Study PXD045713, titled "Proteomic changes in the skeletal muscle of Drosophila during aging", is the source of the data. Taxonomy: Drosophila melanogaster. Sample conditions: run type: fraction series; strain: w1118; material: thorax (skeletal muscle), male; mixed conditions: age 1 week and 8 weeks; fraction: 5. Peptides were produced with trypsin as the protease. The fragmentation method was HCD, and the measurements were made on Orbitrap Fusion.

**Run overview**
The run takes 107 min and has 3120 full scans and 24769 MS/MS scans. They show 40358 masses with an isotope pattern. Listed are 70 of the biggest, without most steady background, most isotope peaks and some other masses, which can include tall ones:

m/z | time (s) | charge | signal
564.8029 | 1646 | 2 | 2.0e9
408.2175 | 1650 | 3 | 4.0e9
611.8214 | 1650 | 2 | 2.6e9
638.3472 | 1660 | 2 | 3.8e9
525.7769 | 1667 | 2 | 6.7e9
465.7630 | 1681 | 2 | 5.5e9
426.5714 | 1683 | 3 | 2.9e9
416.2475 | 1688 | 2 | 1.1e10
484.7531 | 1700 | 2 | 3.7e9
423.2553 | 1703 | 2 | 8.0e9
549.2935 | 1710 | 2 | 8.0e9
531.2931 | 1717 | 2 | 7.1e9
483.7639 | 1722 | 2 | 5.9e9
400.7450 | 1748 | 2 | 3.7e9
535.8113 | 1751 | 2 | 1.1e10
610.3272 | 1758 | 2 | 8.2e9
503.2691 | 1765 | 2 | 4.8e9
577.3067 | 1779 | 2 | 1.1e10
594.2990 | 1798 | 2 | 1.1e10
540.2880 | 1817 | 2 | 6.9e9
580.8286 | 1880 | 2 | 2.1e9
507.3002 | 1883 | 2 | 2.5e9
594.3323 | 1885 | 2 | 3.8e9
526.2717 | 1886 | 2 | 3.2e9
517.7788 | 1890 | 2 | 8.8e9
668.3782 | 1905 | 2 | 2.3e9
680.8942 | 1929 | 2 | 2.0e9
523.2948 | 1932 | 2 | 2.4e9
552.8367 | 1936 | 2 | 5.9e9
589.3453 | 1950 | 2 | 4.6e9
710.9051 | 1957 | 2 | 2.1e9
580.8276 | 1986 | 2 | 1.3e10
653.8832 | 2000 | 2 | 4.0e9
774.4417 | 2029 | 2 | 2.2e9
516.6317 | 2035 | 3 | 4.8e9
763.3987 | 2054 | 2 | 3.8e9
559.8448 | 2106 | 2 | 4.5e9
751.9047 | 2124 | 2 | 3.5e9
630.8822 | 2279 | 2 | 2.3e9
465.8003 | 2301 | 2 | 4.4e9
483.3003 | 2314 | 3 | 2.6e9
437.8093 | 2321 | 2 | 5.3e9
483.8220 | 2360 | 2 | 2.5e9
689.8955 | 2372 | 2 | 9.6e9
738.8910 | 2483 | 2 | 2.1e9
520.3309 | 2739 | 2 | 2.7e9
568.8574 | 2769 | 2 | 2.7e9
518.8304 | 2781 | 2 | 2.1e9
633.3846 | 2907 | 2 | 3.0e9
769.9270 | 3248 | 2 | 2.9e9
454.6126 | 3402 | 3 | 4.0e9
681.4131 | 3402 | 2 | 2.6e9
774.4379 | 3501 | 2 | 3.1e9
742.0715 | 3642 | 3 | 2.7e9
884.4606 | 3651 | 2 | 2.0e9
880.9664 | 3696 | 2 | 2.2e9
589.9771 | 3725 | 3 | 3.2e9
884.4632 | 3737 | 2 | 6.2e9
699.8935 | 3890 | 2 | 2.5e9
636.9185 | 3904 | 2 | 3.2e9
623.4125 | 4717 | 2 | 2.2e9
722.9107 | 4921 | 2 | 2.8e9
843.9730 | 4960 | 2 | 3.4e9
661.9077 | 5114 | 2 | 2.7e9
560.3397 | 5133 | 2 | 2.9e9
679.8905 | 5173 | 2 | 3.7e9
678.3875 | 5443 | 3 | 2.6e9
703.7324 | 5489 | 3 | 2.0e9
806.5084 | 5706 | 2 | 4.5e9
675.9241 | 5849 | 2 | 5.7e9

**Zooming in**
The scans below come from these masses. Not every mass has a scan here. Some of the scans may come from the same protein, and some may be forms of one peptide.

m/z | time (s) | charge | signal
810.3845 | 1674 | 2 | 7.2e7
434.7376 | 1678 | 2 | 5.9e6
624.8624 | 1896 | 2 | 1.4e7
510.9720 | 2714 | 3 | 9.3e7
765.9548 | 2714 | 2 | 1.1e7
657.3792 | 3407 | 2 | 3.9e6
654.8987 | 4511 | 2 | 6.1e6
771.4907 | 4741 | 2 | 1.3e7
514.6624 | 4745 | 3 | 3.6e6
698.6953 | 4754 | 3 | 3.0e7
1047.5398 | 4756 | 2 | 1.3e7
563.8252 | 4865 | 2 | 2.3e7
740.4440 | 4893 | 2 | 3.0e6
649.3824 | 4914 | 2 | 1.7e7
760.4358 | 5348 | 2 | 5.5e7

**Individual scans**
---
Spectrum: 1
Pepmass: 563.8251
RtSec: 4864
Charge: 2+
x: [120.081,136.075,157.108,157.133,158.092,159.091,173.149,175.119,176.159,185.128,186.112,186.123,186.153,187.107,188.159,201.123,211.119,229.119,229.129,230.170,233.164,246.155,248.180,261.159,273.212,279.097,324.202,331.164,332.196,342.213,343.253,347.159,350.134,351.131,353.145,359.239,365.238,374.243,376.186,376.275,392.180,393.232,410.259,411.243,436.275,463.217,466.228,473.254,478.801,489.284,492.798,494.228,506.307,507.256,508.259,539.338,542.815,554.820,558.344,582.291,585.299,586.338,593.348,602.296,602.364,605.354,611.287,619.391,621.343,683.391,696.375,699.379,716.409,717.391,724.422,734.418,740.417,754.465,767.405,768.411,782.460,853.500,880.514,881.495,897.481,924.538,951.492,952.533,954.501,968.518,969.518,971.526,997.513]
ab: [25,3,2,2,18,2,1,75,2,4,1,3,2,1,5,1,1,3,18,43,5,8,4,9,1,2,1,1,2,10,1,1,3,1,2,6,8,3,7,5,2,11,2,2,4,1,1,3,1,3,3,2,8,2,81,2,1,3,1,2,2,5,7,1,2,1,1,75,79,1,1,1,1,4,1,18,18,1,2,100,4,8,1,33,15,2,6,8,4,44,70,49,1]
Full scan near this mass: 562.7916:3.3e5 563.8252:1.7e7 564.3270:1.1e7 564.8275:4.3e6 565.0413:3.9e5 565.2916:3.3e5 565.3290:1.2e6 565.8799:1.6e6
What it could be:
1. [TMT6plex]-YDLFLAR (0.99)
Source protein: LD32918p (udt, Q9VCI4)
Peak assignments: 175.12 -> y(1) +R, 246.16 -> y(2) +A, 359.24 -> y(3) +L, 506.31 -> y(4) +F, 619.39 -> y(5) +L, 734.42 -> y(6) +D, 393.23 -> b(1) +[TMT6plex]-Y, 508.26 -> b(2) +D, 621.34 -> b(3) +L, 768.41 -> b(4) +F, 881.50 -> b(5) +L, 952.53 -> b(6) +A, 157.11 -> y(1)-H2O, 158.09 -> y(1)-NH3, 229.13 -> y(2)-NH3, 342.21 -> y(3)-NH3, 489.28 -> y(4)-NH3, 602.36 -> y(5)-NH3, 716.41 -> y(6)-H2O, 717.39 -> y(6)-NH3, 365.24 -> a(1), 593.35 -> a(3), 740.42 -> a(4), 853.50 -> a(5), 924.54 -> a(6), 554.82 -> precursor-H2O(2+), 157.13 -> int. LA-CO, 185.13 -> int. LA, 201.12 -> int. DL-CO, 229.12 -> int. DL, 233.16 -> int. LF-CO, 261.16 -> int. LF, 332.20 -> int. FLA, 374.24 -> int. LFL, 376.19 -> int. DLF, 120.08 -> Imm-F, 136.08 -> Imm-Y, 230.17 -> whole tag

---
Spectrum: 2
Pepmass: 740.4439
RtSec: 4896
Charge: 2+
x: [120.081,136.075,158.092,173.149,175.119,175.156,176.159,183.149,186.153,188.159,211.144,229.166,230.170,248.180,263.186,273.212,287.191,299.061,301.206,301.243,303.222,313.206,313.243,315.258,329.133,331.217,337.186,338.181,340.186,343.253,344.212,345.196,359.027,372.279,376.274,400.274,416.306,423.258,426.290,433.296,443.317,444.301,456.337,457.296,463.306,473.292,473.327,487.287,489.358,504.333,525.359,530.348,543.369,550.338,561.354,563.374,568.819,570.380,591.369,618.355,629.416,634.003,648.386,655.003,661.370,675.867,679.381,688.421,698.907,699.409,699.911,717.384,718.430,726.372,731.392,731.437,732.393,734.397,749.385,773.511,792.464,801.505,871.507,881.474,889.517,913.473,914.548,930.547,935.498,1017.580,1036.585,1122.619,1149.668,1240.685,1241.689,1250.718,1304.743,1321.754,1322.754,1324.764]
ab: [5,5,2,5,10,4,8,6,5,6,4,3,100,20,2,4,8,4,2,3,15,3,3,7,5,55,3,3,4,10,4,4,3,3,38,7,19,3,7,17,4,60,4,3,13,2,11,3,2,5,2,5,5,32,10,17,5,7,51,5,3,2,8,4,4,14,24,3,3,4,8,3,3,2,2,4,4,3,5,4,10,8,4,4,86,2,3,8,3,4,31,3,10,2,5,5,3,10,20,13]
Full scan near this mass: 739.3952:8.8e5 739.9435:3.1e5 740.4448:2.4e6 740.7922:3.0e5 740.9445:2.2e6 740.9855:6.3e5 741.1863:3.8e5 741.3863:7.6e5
What it could be:
1. [TMT6plex]-TIFPIESSK[TMT6plex] (0.99)
Source protein: LD29573p (Rexo5, Q9VRX7)
Peak assignments: 376.27 -> y(1) +K[TMT6plex], 463.31 -> y(2) +S, 550.34 -> y(3) +S, 679.38 -> y(4) +E, 792.46 -> y(5) +I, 889.52 -> y(6) +P, 1036.59 -> y(7) +F, 1149.67 -> y(8) +I, 331.22 -> b(1) +[TMT6plex]-T, 444.30 -> b(2) +I, 591.37 -> b(3) +F, 688.42 -> b(4) +P, 801.51 -> b(5) +I, 930.55 -> b(6) +E, 1017.58 -> b(7) +S, 661.37 -> y(4)-H2O, 871.51 -> y(6)-H2O, 426.29 -> b(2)-H2O, 303.22 -> a(1), 416.31 -> a(2), 563.37 -> a(3), 773.51 -> a(5), 731.44 -> precursor-H2O(2+), 183.15 -> int. PI-CO, 211.14 -> int. PI, 340.19 -> int. PIE, 120.08 -> Imm-F, 230.17 -> whole tag

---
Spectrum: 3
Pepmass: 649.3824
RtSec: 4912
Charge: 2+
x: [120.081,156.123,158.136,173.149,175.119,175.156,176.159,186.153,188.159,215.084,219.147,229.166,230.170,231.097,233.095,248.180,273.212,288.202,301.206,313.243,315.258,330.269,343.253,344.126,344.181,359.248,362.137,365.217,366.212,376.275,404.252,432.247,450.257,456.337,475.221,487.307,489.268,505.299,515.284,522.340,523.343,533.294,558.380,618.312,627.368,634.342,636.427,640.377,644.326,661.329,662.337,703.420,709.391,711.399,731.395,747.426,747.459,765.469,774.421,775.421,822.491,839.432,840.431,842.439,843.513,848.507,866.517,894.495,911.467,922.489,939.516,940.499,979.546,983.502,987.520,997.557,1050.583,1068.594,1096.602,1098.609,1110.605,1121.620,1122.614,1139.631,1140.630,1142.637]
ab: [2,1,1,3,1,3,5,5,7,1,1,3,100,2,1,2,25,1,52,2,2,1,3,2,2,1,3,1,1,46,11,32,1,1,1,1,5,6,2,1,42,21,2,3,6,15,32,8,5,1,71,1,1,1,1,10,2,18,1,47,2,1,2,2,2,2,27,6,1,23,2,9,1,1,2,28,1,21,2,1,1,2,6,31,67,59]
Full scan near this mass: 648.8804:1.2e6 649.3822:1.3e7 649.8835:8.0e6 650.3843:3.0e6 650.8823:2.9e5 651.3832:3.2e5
What it could be:
1. [TMT6plex]-AMTELFK[TMT6plex] (0.99)
Source protein: FMRFamide-related peptides (FMRFa, P10552)
Peak assignments: 376.28 -> y(1) +K[TMT6plex], 523.34 -> y(2) +F, 636.43 -> y(3) +L, 765.47 -> y(4) +E, 866.52 -> y(5) +T, 997.56 -> y(6) +M, 301.21 -> b(1) +[TMT6plex]-A, 432.25 -> b(2) +M, 533.29 -> b(3) +T, 662.34 -> b(4) +E, 775.42 -> b(5) +L, 922.49 -> b(6) +F, 359.25 -> y(1)-NH3, 747.46 -> y(4)-H2O, 848.51 -> y(5)-H2O, 979.55 -> y(6)-H2O, 515.28 -> b(3)-H2O, 644.33 -> b(4)-H2O, 273.21 -> a(1), 404.25 -> a(2), 505.30 -> a(3), 634.34 -> a(4), 747.43 -> a(5), 894.50 -> a(6), 640.38 -> precursor-H2O(2+), 215.08 -> int. MT-H2O, 231.10 -> int. TE, 233.10 -> int. MT, 344.13 -> int. MTE-H2O, 344.18 -> int. TEL, 362.14 -> int. MTE, 475.22 -> int. MTEL, 120.08 -> Imm-F, 230.17 -> whole tag

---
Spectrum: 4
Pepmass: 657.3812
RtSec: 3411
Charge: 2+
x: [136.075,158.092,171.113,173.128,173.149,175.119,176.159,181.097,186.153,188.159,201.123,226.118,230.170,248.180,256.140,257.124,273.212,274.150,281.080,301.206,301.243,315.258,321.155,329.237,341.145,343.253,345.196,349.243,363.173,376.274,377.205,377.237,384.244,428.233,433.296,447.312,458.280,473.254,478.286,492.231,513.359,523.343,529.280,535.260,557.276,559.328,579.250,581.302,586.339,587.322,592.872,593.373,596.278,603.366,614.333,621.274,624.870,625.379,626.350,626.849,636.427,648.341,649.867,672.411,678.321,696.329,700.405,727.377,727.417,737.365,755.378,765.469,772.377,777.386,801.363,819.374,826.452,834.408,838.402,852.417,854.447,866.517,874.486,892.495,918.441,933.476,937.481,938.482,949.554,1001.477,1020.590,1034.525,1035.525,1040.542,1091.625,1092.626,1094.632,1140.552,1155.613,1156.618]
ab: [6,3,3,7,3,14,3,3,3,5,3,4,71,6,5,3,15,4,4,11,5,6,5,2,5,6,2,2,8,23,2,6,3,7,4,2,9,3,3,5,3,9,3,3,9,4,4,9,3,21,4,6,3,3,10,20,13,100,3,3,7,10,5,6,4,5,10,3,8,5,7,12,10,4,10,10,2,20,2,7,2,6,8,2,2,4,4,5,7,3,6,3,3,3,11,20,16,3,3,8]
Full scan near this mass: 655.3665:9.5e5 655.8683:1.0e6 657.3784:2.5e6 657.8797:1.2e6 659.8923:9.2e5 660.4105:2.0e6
Compared with scan 3, the neutral mass is about 16.00 Da heavier. Shared peaks include scan 3's b(1), y(1), y(2), y(3), y(4) and y(5). Shifted by that mass: that scan's b(6) to 938.48.
What it could be:
1. [TMT6plex]-AM[Oxidation]TELFK[TMT6plex] (0.90)
Source protein: FMRFamide-related peptides (FMRFa, P10552)
Peak assignments: 376.27 -> y(1) +K[TMT6plex], 523.34 -> y(2) +F, 636.43 -> y(3) +L, 765.47 -> y(4) +E, 866.52 -> y(5) +T, 301.21 -> b(1) +[TMT6plex]-A, 938.48 -> b(6), 949.55 -> y(6)-CH4SO, 384.24 -> b(2)-CH4SO, 614.33 -> b(4)-CH4SO, 727.42 -> b(5)-CH4SO, 874.49 -> b(6)-CH4SO, 273.21 -> a(1), 625.38 -> precursor-CH4SO(2+), 230.17 -> whole tag

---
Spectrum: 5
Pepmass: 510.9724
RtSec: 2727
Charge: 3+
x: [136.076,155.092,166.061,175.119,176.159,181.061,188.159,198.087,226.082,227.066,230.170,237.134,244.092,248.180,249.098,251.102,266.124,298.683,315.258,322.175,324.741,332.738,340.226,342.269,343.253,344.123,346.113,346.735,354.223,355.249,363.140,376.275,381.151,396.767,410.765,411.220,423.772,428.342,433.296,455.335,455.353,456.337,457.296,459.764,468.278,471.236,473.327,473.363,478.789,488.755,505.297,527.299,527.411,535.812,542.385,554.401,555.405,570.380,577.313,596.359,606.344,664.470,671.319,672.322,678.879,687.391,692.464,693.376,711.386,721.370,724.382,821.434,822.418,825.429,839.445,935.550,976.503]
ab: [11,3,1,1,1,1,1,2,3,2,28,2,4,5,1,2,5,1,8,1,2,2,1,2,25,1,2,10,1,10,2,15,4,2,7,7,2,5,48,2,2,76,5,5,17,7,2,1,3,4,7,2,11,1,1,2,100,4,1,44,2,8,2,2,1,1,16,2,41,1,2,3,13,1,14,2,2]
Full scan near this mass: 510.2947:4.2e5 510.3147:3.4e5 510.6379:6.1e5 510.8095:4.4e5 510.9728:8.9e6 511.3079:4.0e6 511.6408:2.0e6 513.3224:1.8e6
What it could be:
1. [TMT6plex]-ILVHQDYGK[TMT6plex] (0.99)
Source protein: carnitine O-palmitoyltransferase (whd, Q9V3K9)
Peak assignments: 376.28 -> y(1) +K[TMT6plex], 433.30 -> y(2) +G, 596.36 -> y(3) +Y, 298.68 -> y(3)(2+), 711.39 -> y(4) +D, 839.45 -> y(5) +Q, 976.50 -> y(6) +H, 488.76 -> y(6)(2+), 343.25 -> b(1) +[TMT6plex]-I, 456.34 -> b(2) +L, 555.41 -> b(3) +V, 692.46 -> b(4) +H, 346.74 -> b(4)(2+), 410.77 -> b(5)(2+) +Q, 935.55 -> b(6) +D, 468.28 -> b(6)(2+), 693.38 -> y(4)-H2O, 821.43 -> y(5)-H2O, 822.42 -> y(5)-NH3, 411.22 -> y(5)-H2O(2+), 459.76 -> b(6)-NH3(2+), 315.26 -> a(1), 428.34 -> a(2), 527.41 -> a(3), 664.47 -> a(4), 505.30 -> precursor-NH3(3+), 237.13 -> int. VH, 244.09 -> int. QD, 266.12 -> int. HQ, 381.15 -> int. HQD, 136.08 -> Imm-Y, 230.17 -> whole tag

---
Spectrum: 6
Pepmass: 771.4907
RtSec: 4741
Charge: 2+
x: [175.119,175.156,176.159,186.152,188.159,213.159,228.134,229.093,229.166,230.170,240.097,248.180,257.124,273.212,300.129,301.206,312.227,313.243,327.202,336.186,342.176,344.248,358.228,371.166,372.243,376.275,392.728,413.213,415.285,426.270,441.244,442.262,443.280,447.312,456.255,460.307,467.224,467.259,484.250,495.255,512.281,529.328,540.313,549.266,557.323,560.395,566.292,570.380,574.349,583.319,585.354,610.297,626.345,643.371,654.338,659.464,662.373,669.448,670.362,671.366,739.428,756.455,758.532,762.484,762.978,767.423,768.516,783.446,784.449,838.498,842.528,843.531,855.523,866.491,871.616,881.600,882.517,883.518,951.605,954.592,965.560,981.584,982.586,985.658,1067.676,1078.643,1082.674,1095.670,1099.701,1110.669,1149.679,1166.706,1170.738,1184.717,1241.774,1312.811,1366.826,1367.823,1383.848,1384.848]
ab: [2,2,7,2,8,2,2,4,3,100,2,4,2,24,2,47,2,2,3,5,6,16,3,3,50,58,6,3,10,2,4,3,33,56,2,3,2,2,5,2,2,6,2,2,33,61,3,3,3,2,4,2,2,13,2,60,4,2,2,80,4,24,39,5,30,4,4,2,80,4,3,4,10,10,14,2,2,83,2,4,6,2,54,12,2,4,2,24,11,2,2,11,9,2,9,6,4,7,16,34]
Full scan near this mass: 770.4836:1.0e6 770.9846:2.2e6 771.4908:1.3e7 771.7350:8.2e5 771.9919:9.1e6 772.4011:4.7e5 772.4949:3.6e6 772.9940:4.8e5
What it could be:
1. [TMT6plex]-AAANNLVVLAK[TMT6plex] (0.99)
Source protein: SD10334p (unc-45, Q960B1)
Peak assignments: 376.28 -> y(1) +K[TMT6plex], 447.31 -> y(2) +A, 560.40 -> y(3) +L, 659.46 -> y(4) +V, 758.53 -> y(5) +V, 871.62 -> y(6) +L, 985.66 -> y(7) +N, 1099.70 -> y(8) +N, 1170.74 -> y(9) +A, 1241.77 -> y(10) +A, 301.21 -> b(1) +[TMT6plex]-A, 372.24 -> b(2) +A, 443.28 -> b(3) +A, 557.32 -> b(4) +N, 671.37 -> b(5) +N, 784.45 -> b(6) +L, 883.52 -> b(7) +V, 982.59 -> b(8) +V, 1095.67 -> b(9) +L, 1166.71 -> b(10) +A, 1082.67 -> y(8)-NH3, 654.34 -> b(5)-NH3, 767.42 -> b(6)-NH3, 866.49 -> b(7)-NH3, 965.56 -> b(8)-NH3, 1078.64 -> b(9)-NH3, 1149.68 -> b(10)-NH3, 273.21 -> a(1), 344.25 -> a(2), 415.29 -> a(3), 529.33 -> a(4), 643.37 -> a(5), 756.46 -> a(6), 855.52 -> a(7), 954.59 -> a(8), 1067.68 -> a(9), 762.48 -> precursor-H2O(2+), 762.98 -> precursor-NH3(2+), 213.16 -> int. LV, 228.13 -> int. NL, 229.09 -> int. NN, 257.12 -> int. AAN, 300.13 -> int. ANN, 312.23 -> int. LVV, 327.20 -> int. NLV, 342.18 -> int. NNL, 371.17 -> int. AANN, 413.21 -> int. ANNL, 426.27 -> int. NLVV, 441.24 -> int. NNLV, 230.17 -> whole tag

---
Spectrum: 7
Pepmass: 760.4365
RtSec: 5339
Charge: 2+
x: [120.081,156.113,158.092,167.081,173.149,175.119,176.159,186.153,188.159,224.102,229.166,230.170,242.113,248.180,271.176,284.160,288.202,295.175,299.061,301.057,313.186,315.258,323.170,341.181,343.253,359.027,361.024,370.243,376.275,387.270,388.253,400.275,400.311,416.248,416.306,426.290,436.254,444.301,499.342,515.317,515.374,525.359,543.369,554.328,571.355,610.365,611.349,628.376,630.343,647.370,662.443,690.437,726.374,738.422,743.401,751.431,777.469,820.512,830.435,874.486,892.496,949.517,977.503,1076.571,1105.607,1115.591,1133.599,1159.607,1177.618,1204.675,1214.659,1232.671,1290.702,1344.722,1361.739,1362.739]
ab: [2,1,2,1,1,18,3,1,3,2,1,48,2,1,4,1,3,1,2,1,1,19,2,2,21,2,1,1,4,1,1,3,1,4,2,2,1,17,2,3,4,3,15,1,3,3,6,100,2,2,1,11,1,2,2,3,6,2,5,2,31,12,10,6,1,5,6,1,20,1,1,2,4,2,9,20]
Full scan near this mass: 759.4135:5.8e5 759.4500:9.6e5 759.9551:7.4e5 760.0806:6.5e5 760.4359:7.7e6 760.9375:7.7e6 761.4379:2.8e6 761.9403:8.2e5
What it could be:
1. [TMT6plex]-ITVFSDGPSVIR (0.99)
Source protein: CTP synthase (Ctps, Q9VUL1)
Peak assignments: 175.12 -> y(1) +R, 288.20 -> y(2) +I, 387.27 -> y(3) +V, 571.36 -> y(5) +PS, 628.38 -> y(6) +G, 743.40 -> y(7) +D, 830.44 -> y(8) +S, 977.50 -> y(9) +F, 1076.57 -> y(10) +V, 1177.62 -> y(11) +T, 343.25 -> b(1) +[TMT6plex]-I, 444.30 -> b(2) +T, 543.37 -> b(3) +V, 690.44 -> b(4) +F, 777.47 -> b(5) +S, 892.50 -> b(6) +D, 949.52 -> b(7) +G, 1133.60 -> b(9) +PS, 1232.67 -> b(10) +V, 158.09 -> y(1)-NH3, 271.18 -> y(2)-NH3, 370.24 -> y(3)-NH3, 554.33 -> y(5)-NH3, 610.37 -> y(6)-H2O, 611.35 -> y(6)-NH3, 726.37 -> y(7)-NH3, 1159.61 -> y(11)-H2O, 426.29 -> b(2)-H2O, 525.36 -> b(3)-H2O, 874.49 -> b(6)-H2O, 1115.59 -> b(9)-H2O, 1214.66 -> b(10)-H2O, 315.26 -> a(1), 416.31 -> a(2), 515.37 -> a(3), 662.44 -> a(4), 1105.61 -> a(9), 1204.68 -> a(10), 751.43 -> precursor-H2O(2+), 224.10 -> int. GPS-H2O, 242.11 -> int. GPS, 284.16 -> int. PSV, 341.18 -> int. GPSV, 120.08 -> Imm-F, 230.17 -> whole tag

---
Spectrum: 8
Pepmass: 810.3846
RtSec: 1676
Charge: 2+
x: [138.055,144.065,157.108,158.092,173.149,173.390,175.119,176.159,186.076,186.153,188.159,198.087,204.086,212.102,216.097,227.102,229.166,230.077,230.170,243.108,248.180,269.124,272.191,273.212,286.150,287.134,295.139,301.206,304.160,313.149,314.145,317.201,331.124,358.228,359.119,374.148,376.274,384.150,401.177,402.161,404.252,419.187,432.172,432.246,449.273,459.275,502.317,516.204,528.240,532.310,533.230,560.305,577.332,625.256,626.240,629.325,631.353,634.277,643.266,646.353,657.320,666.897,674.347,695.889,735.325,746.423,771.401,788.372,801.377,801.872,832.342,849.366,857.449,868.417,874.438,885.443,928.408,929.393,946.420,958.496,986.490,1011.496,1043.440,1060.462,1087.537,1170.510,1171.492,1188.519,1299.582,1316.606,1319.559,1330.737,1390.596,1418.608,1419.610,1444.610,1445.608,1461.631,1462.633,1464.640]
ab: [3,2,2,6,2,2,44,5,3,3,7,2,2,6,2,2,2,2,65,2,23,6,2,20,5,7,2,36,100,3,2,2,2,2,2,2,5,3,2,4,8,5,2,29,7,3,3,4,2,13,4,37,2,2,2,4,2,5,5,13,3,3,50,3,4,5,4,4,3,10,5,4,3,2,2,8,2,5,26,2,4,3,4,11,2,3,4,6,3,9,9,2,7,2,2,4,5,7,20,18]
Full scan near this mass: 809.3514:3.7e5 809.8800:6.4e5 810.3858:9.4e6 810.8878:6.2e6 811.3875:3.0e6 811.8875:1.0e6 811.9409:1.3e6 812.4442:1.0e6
What it could be:
1. [TMT6plex]-AMQNPNTTNDER (0.99)
Source protein: carnitine O-palmitoyltransferase (whd, Q9V3K9)
Peak assignments: 175.12 -> y(1) +R, 304.16 -> y(2) +E, 419.19 -> y(3) +D, 533.23 -> y(4) +N, 634.28 -> y(5) +T, 735.33 -> y(6) +T, 849.37 -> y(7) +N, 946.42 -> y(8) +P, 1060.46 -> y(9) +N, 1188.52 -> y(10) +Q, 1319.56 -> y(11) +M, 301.21 -> b(1) +[TMT6plex]-A, 432.25 -> b(2) +M, 560.31 -> b(3) +Q, 674.35 -> b(4) +N, 771.40 -> b(5) +P, 885.44 -> b(6) +N, 986.49 -> b(7) +T, 1087.54 -> b(8) +T, 1316.61 -> b(10) +ND, 157.11 -> y(1)-H2O, 158.09 -> y(1)-NH3, 286.15 -> y(2)-H2O, 287.13 -> y(2)-NH3, 401.18 -> y(3)-H2O, 402.16 -> y(3)-NH3, 516.20 -> y(4)-NH3, 832.34 -> y(7)-NH3, 928.41 -> y(8)-H2O, 929.39 -> y(8)-NH3, 1043.44 -> y(9)-NH3, 1170.51 -> y(10)-H2O, 1171.49 -> y(10)-NH3, 657.32 -> b(4)-NH3, 868.42 -> b(6)-NH3, 1299.58 -> b(10)-NH3, 273.21 -> a(1), 404.25 -> a(2), 532.31 -> a(3), 646.35 -> a(4), 857.45 -> a(6), 958.50 -> a(7), 801.38 -> precursor-H2O(2+), 801.87 -> precursor-NH3(2+), 198.09 -> int. NT-H2O, 212.10 -> int. NP, 216.10 -> int. NT, 230.08 -> int. ND, 243.11 -> int. QN, 295.14 -> int. PNT-H2O, 313.15 -> int. PNT, 331.12 -> int. TND, 359.12 -> int. NDE, 374.15 -> int. MQN, 432.17 -> int. TTND, 528.24 -> int. PNTTN, 643.27 -> int. PNTTND, 230.17 -> whole tag

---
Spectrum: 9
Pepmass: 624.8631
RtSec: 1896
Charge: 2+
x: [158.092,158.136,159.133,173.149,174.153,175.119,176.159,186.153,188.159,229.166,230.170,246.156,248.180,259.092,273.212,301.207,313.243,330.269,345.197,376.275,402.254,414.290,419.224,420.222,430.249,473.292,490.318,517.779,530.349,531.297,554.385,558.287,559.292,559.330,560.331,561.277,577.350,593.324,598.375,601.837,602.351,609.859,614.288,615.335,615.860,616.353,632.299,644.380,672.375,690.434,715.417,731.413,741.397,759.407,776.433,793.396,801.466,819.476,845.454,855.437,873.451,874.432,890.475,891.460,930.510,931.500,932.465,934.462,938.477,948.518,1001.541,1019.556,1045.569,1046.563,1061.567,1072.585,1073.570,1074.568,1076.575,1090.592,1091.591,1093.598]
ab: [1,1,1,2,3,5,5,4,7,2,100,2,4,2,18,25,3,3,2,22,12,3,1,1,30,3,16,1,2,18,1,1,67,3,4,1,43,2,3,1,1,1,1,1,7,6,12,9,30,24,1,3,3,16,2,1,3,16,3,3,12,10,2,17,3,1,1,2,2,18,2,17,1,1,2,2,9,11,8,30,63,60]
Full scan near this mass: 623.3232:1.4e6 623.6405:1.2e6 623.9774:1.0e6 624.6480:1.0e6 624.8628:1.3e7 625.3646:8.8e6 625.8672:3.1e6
What it could be:
1. [TMT6plex]-AEEISNK[TMT6plex] (0.99)
Source protein: O-acyltransferase (mdy, Q8ST50)
Peak assignments: 376.28 -> y(1) +K[TMT6plex], 490.32 -> y(2) +N, 577.35 -> y(3) +S, 690.43 -> y(4) +I, 819.48 -> y(5) +E, 948.52 -> y(6) +E, 301.21 -> b(1) +[TMT6plex]-A, 430.25 -> b(2) +E, 559.29 -> b(3) +E, 672.38 -> b(4) +I, 759.41 -> b(5) +S, 873.45 -> b(6) +N, 473.29 -> y(2)-NH3, 801.47 -> y(5)-H2O, 930.51 -> y(6)-H2O, 931.50 -> y(6)-NH3, 741.40 -> b(5)-H2O, 855.44 -> b(6)-H2O, 273.21 -> a(1), 402.25 -> a(2), 531.30 -> a(3), 644.38 -> a(4), 731.41 -> a(5), 845.45 -> a(6), 615.86 -> precursor-H2O(2+), 616.35 -> precursor-NH3(2+), 259.09 -> int. EE, 230.17 -> whole tag

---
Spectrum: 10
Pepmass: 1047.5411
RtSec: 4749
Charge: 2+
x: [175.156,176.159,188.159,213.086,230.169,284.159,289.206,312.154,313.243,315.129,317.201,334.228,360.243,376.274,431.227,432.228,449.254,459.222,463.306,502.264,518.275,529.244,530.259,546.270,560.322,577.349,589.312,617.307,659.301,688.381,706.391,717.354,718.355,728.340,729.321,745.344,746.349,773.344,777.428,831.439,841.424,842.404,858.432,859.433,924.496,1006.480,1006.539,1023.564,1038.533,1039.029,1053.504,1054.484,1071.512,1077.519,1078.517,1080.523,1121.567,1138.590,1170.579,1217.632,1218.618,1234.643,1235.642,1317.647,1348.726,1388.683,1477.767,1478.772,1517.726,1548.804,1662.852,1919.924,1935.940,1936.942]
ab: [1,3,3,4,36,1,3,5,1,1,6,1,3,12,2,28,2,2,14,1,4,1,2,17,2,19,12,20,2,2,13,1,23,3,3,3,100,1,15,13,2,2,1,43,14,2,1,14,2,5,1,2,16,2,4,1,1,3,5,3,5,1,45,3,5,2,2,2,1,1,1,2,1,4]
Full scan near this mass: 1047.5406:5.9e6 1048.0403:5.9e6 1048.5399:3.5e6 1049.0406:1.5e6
What it could be:
1. [TMT6plex]-SDNAEIPDVFAENSK[TMT6plex] (0.99)
Source protein: SD10334p (unc-45, Q960B1)
Peak assignments: 376.27 -> y(1) +K[TMT6plex], 463.31 -> y(2) +S, 577.35 -> y(3) +N, 706.39 -> y(4) +E, 777.43 -> y(5) +A, 924.50 -> y(6) +F, 1023.56 -> y(7) +V, 1138.59 -> y(8) +D, 1235.64 -> y(9) +P, 1348.73 -> y(10) +I, 1477.77 -> y(11) +E, 1548.80 -> y(12) +A, 1662.85 -> y(13) +N, 317.20 -> b(1) +[TMT6plex]-S, 432.23 -> b(2) +D, 546.27 -> b(3) +N, 617.31 -> b(4) +A, 746.35 -> b(5) +E, 859.43 -> b(6) +I, 1071.51 -> b(8) +PD, 1170.58 -> b(9) +V, 1317.65 -> b(10) +F, 1388.68 -> b(11) +A, 1517.73 -> b(12) +E, 560.32 -> y(3)-NH3, 688.38 -> y(4)-H2O, 1006.54 -> y(7)-NH3, 1121.57 -> y(8)-NH3, 1217.63 -> y(9)-H2O, 1218.62 -> y(9)-NH3, 529.24 -> b(3)-NH3, 728.34 -> b(5)-H2O, 729.32 -> b(5)-NH3, 841.42 -> b(6)-H2O, 842.40 -> b(6)-NH3, 1053.50 -> b(8)-H2O, 1054.48 -> b(8)-NH3, 289.21 -> a(1), 518.28 -> a(3), 589.31 -> a(4), 718.36 -> a(5), 831.44 -> a(6), 1038.53 -> precursor-H2O(2+), 1039.03 -> precursor-NH3(2+), 213.09 -> int. PD, 312.15 -> int. PDV, 315.13 -> int. NAE, 459.22 -> int. PDVF, 530.26 -> int. PDVFA, 659.30 -> int. PDVFAE, 230.17 -> whole tag, 1478.77 -> y(11) iso1

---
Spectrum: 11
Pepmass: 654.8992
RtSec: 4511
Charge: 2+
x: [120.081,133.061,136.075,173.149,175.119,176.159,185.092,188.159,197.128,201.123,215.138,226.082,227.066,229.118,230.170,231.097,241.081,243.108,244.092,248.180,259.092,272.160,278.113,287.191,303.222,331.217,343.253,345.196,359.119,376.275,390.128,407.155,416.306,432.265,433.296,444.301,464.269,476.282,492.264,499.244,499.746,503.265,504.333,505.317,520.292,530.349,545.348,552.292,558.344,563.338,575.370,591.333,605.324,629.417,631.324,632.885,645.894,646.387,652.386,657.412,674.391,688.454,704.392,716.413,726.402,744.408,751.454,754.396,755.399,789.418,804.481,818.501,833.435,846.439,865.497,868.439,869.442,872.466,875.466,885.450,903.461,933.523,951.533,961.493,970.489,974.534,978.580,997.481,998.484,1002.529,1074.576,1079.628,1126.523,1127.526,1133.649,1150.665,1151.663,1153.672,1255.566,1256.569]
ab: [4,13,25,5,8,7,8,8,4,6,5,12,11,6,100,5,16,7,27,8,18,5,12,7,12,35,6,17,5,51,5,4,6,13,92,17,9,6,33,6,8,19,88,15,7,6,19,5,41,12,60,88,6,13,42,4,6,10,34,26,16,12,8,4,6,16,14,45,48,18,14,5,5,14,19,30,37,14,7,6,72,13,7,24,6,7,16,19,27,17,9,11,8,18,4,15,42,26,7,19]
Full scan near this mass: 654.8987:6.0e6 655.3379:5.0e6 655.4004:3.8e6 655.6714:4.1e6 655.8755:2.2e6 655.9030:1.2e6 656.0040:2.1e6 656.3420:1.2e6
What it could be:
1. [TMT6plex]-TLNVFEK[TMT6plex] (0.99)
Source protein: LD32918p (udt, Q9VCI4)
Peak assignments: 376.28 -> y(1) +K[TMT6plex], 505.32 -> y(2) +E, 652.39 -> y(3) +F, 751.45 -> y(4) +V, 865.50 -> y(5) +N, 978.58 -> y(6) +L, 331.22 -> b(1) +[TMT6plex]-T, 444.30 -> b(2) +L, 558.34 -> b(3) +N, 657.41 -> b(4) +V, 804.48 -> b(5) +F, 933.52 -> b(6) +E, 303.22 -> a(1), 416.31 -> a(2), 530.35 -> a(3), 629.42 -> a(4), 645.89 -> precursor-H2O(2+), 646.39 -> precursor-NH3(2+), 120.08 -> Imm-F, 230.17 -> whole tag

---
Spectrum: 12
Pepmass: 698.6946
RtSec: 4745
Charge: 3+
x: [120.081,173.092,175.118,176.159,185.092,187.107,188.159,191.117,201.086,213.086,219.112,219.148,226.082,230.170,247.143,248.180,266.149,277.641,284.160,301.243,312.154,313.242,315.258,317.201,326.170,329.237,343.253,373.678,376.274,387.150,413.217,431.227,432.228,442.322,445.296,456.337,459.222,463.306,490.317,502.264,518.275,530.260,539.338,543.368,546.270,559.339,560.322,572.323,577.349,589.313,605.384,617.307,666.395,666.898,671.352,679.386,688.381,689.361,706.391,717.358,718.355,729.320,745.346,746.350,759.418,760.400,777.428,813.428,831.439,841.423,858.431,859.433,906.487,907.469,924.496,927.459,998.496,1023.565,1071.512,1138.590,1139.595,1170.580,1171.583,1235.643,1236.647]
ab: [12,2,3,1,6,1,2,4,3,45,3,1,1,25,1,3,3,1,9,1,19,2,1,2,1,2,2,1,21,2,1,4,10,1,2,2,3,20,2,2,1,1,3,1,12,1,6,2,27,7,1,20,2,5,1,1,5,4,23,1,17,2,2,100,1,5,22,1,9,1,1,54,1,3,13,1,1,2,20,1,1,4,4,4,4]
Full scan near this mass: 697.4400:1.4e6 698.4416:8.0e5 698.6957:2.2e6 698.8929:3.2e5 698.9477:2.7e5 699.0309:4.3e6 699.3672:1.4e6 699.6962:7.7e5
Same neutral mass as scan 10, at another charge and at about the same time. Recurring here: that scan's y(2), y(3), y(4), y(5), y(6), y(7), y(8) and y(9).
What it could be:
1. [TMT6plex]-SDNAEIPDVFAENSK[TMT6plex] (0.99)
Source protein: SD10334p (unc-45, Q960B1)
Peak assignments: 376.27 -> y(1) +K[TMT6plex], 463.31 -> y(2) +S, 577.35 -> y(3) +N, 706.39 -> y(4) +E, 777.43 -> y(5) +A, 924.50 -> y(6) +F, 1023.57 -> y(7) +V, 1138.59 -> y(8) +D, 1235.64 -> y(9) +P, 317.20 -> b(1) +[TMT6plex]-S, 432.23 -> b(2) +D, 546.27 -> b(3) +N, 617.31 -> b(4) +A, 746.35 -> b(5) +E, 859.43 -> b(6) +I, 1071.51 -> b(8) +PD, 1170.58 -> b(9) +V, 445.30 -> y(2)-H2O, 559.34 -> y(3)-H2O, 560.32 -> y(3)-NH3, 688.38 -> y(4)-H2O, 689.36 -> y(4)-NH3, 759.42 -> y(5)-H2O, 760.40 -> y(5)-NH3, 906.49 -> y(6)-H2O, 907.47 -> y(6)-NH3, 729.32 -> b(5)-NH3, 841.42 -> b(6)-H2O, 518.28 -> a(3), 589.31 -> a(4), 718.36 -> a(5), 831.44 -> a(6), 173.09 -> int. AE-CO, 185.09 -> int. PD-CO, 191.12 -> int. FA-CO, 201.09 -> int. AE, 213.09 -> int. PD, 219.11 -> int. FA, 219.15 -> int. VF-CO, 247.14 -> int. VF, 312.15 -> int. PDV, 326.17 -> int. IPD, 459.22 -> int. PDVF, 530.26 -> int. PDVFA, 120.08 -> Imm-F, 230.17 -> whole tag, 1139.60 -> y(8) iso1, 1171.58 -> b(9) iso1, 1236.65 -> y(9) iso1

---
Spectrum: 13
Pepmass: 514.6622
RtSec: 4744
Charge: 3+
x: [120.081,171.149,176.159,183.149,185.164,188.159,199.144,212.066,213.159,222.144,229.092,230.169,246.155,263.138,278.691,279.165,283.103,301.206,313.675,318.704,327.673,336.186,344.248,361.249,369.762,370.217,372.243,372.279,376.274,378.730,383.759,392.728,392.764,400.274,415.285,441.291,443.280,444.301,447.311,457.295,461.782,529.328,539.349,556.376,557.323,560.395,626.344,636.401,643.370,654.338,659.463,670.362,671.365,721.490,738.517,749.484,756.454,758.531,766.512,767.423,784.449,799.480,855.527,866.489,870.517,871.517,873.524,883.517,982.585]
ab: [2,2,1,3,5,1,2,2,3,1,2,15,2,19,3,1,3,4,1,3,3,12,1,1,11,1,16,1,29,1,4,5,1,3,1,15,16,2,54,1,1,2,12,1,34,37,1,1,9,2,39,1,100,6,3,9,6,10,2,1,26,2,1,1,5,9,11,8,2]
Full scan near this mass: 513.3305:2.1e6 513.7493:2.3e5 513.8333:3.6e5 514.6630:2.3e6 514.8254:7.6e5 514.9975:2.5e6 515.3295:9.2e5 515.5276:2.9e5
Same neutral mass as scan 6, at another charge and at about the same time. The peaks in common include that scan's b(6), b(7), b(8), y(1), y(2), y(3), y(4) and y(5).
What it could be:
1. [TMT6plex]-AAANNLVVLAK[TMT6plex] (0.99)
Source protein: SD10334p (unc-45, Q960B1)
Peak assignments: 376.27 -> y(1) +K[TMT6plex], 447.31 -> y(2) +A, 560.40 -> y(3) +L, 659.46 -> y(4) +V, 758.53 -> y(5) +V, 301.21 -> b(1) +[TMT6plex]-A, 372.24 -> b(2) +A, 443.28 -> b(3) +A, 557.32 -> b(4) +N, 671.37 -> b(5) +N, 784.45 -> b(6) +L, 883.52 -> b(7) +V, 982.59 -> b(8) +V, 654.34 -> b(5)-NH3, 767.42 -> b(6)-NH3, 866.49 -> b(7)-NH3, 344.25 -> a(2), 415.29 -> a(3), 529.33 -> a(4), 643.37 -> a(5), 756.45 -> a(6), 855.53 -> a(7), 171.15 -> int. VV-CO, 185.16 -> int. LV-CO, 199.14 -> int. VV, 213.16 -> int. LV, 229.09 -> int. NN, 230.17 -> whole tag

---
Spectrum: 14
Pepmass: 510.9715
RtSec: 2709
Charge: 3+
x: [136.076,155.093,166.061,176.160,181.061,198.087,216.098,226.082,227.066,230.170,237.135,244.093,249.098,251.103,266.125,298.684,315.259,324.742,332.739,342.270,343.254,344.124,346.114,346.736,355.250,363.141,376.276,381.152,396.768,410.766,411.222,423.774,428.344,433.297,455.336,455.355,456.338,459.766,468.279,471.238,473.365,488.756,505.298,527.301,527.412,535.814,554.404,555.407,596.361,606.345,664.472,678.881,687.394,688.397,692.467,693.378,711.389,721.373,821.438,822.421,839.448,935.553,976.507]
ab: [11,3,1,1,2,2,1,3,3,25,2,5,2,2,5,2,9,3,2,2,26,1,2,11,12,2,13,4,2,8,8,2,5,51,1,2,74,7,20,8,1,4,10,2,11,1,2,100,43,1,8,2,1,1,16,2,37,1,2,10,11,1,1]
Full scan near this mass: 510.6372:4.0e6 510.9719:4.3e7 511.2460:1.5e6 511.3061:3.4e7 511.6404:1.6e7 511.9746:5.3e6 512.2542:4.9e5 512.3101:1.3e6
Same precursor as scan 5 and at about the same time. Recurring here: that scan's y(1), y(2), y(3), y(3)(2+), y(4), y(5), y(6) and y(6)(2+).
What it could be:
1. [TMT6plex]-ILVHQDYGK[TMT6plex] (0.99)
Source protein: carnitine O-palmitoyltransferase (whd, Q9V3K9)
Peak assignments: 376.28 -> y(1) +K[TMT6plex], 433.30 -> y(2) +G, 596.36 -> y(3) +Y, 298.68 -> y(3)(2+), 711.39 -> y(4) +D, 839.45 -> y(5) +Q, 976.51 -> y(6) +H, 488.76 -> y(6)(2+), 343.25 -> b(1) +[TMT6plex]-I, 456.34 -> b(2) +L, 555.41 -> b(3) +V, 692.47 -> b(4) +H, 346.74 -> b(4)(2+), 410.77 -> b(5)(2+) +Q, 935.55 -> b(6) +D, 468.28 -> b(6)(2+), 693.38 -> y(4)-H2O, 821.44 -> y(5)-H2O, 822.42 -> y(5)-NH3, 411.22 -> y(5)-H2O(2+), 459.77 -> b(6)-NH3(2+), 315.26 -> a(1), 428.34 -> a(2), 527.41 -> a(3), 664.47 -> a(4), 505.30 -> precursor-NH3(3+), 216.10 -> int. QD-CO, 237.14 -> int. VH, 244.09 -> int. QD, 266.13 -> int. HQ, 381.15 -> int. HQD, 136.08 -> Imm-Y, 230.17 -> whole tag

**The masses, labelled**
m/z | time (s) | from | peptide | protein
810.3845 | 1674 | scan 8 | [TMT6plex]-AMQNPNTTNDER | whd
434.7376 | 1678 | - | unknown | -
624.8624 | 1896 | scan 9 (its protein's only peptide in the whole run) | [TMT6plex]-AEEISNK[TMT6plex] | mdy (rests on one peptide)
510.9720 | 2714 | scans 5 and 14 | [TMT6plex]-ILVHQDYGK[TMT6plex] | whd
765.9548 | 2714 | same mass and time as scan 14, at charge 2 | [TMT6plex]-ILVHQDYGK[TMT6plex] | whd
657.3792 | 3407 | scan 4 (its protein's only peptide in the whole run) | [TMT6plex]-AM[Oxidation]TELFK[TMT6plex] | FMRFa (rests on one peptide)
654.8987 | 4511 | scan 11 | [TMT6plex]-TLNVFEK[TMT6plex] | udt
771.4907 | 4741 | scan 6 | [TMT6plex]-AAANNLVVLAK[TMT6plex] | unc-45
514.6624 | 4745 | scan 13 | [TMT6plex]-AAANNLVVLAK[TMT6plex] | unc-45
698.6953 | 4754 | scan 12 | [TMT6plex]-SDNAEIPDVFAENSK[TMT6plex] | unc-45
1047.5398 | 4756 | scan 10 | [TMT6plex]-SDNAEIPDVFAENSK[TMT6plex] | unc-45
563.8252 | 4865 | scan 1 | [TMT6plex]-YDLFLAR | udt
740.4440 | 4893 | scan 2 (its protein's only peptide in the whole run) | [TMT6plex]-TIFPIESSK[TMT6plex] | Rexo5 (rests on one peptide)
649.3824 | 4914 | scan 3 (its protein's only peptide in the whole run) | [TMT6plex]-AMTELFK[TMT6plex] | FMRFa (rests on one peptide)
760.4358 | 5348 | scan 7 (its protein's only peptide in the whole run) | [TMT6plex]-ITVFSDGPSVIR | Ctps (rests on one peptide)

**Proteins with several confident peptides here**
- Scans 1 and 11: 2 peptides of LD32918p (udt, Q9VCI4). These scans cover residues 95-101 and 395-401 of its 619 residues.
- Scans 5, 8 and 14: 2 peptides of carnitine O-palmitoyltransferase (whd, Q9V3K9). These scans cover residues 545-553 and 615-626 of its 782 residues.
- Scans 6, 10, 12 and 13: 2 peptides of SD10334p (unc-45, Q960B1). These scans cover residues 164-174 and 926-940 of its 947 residues.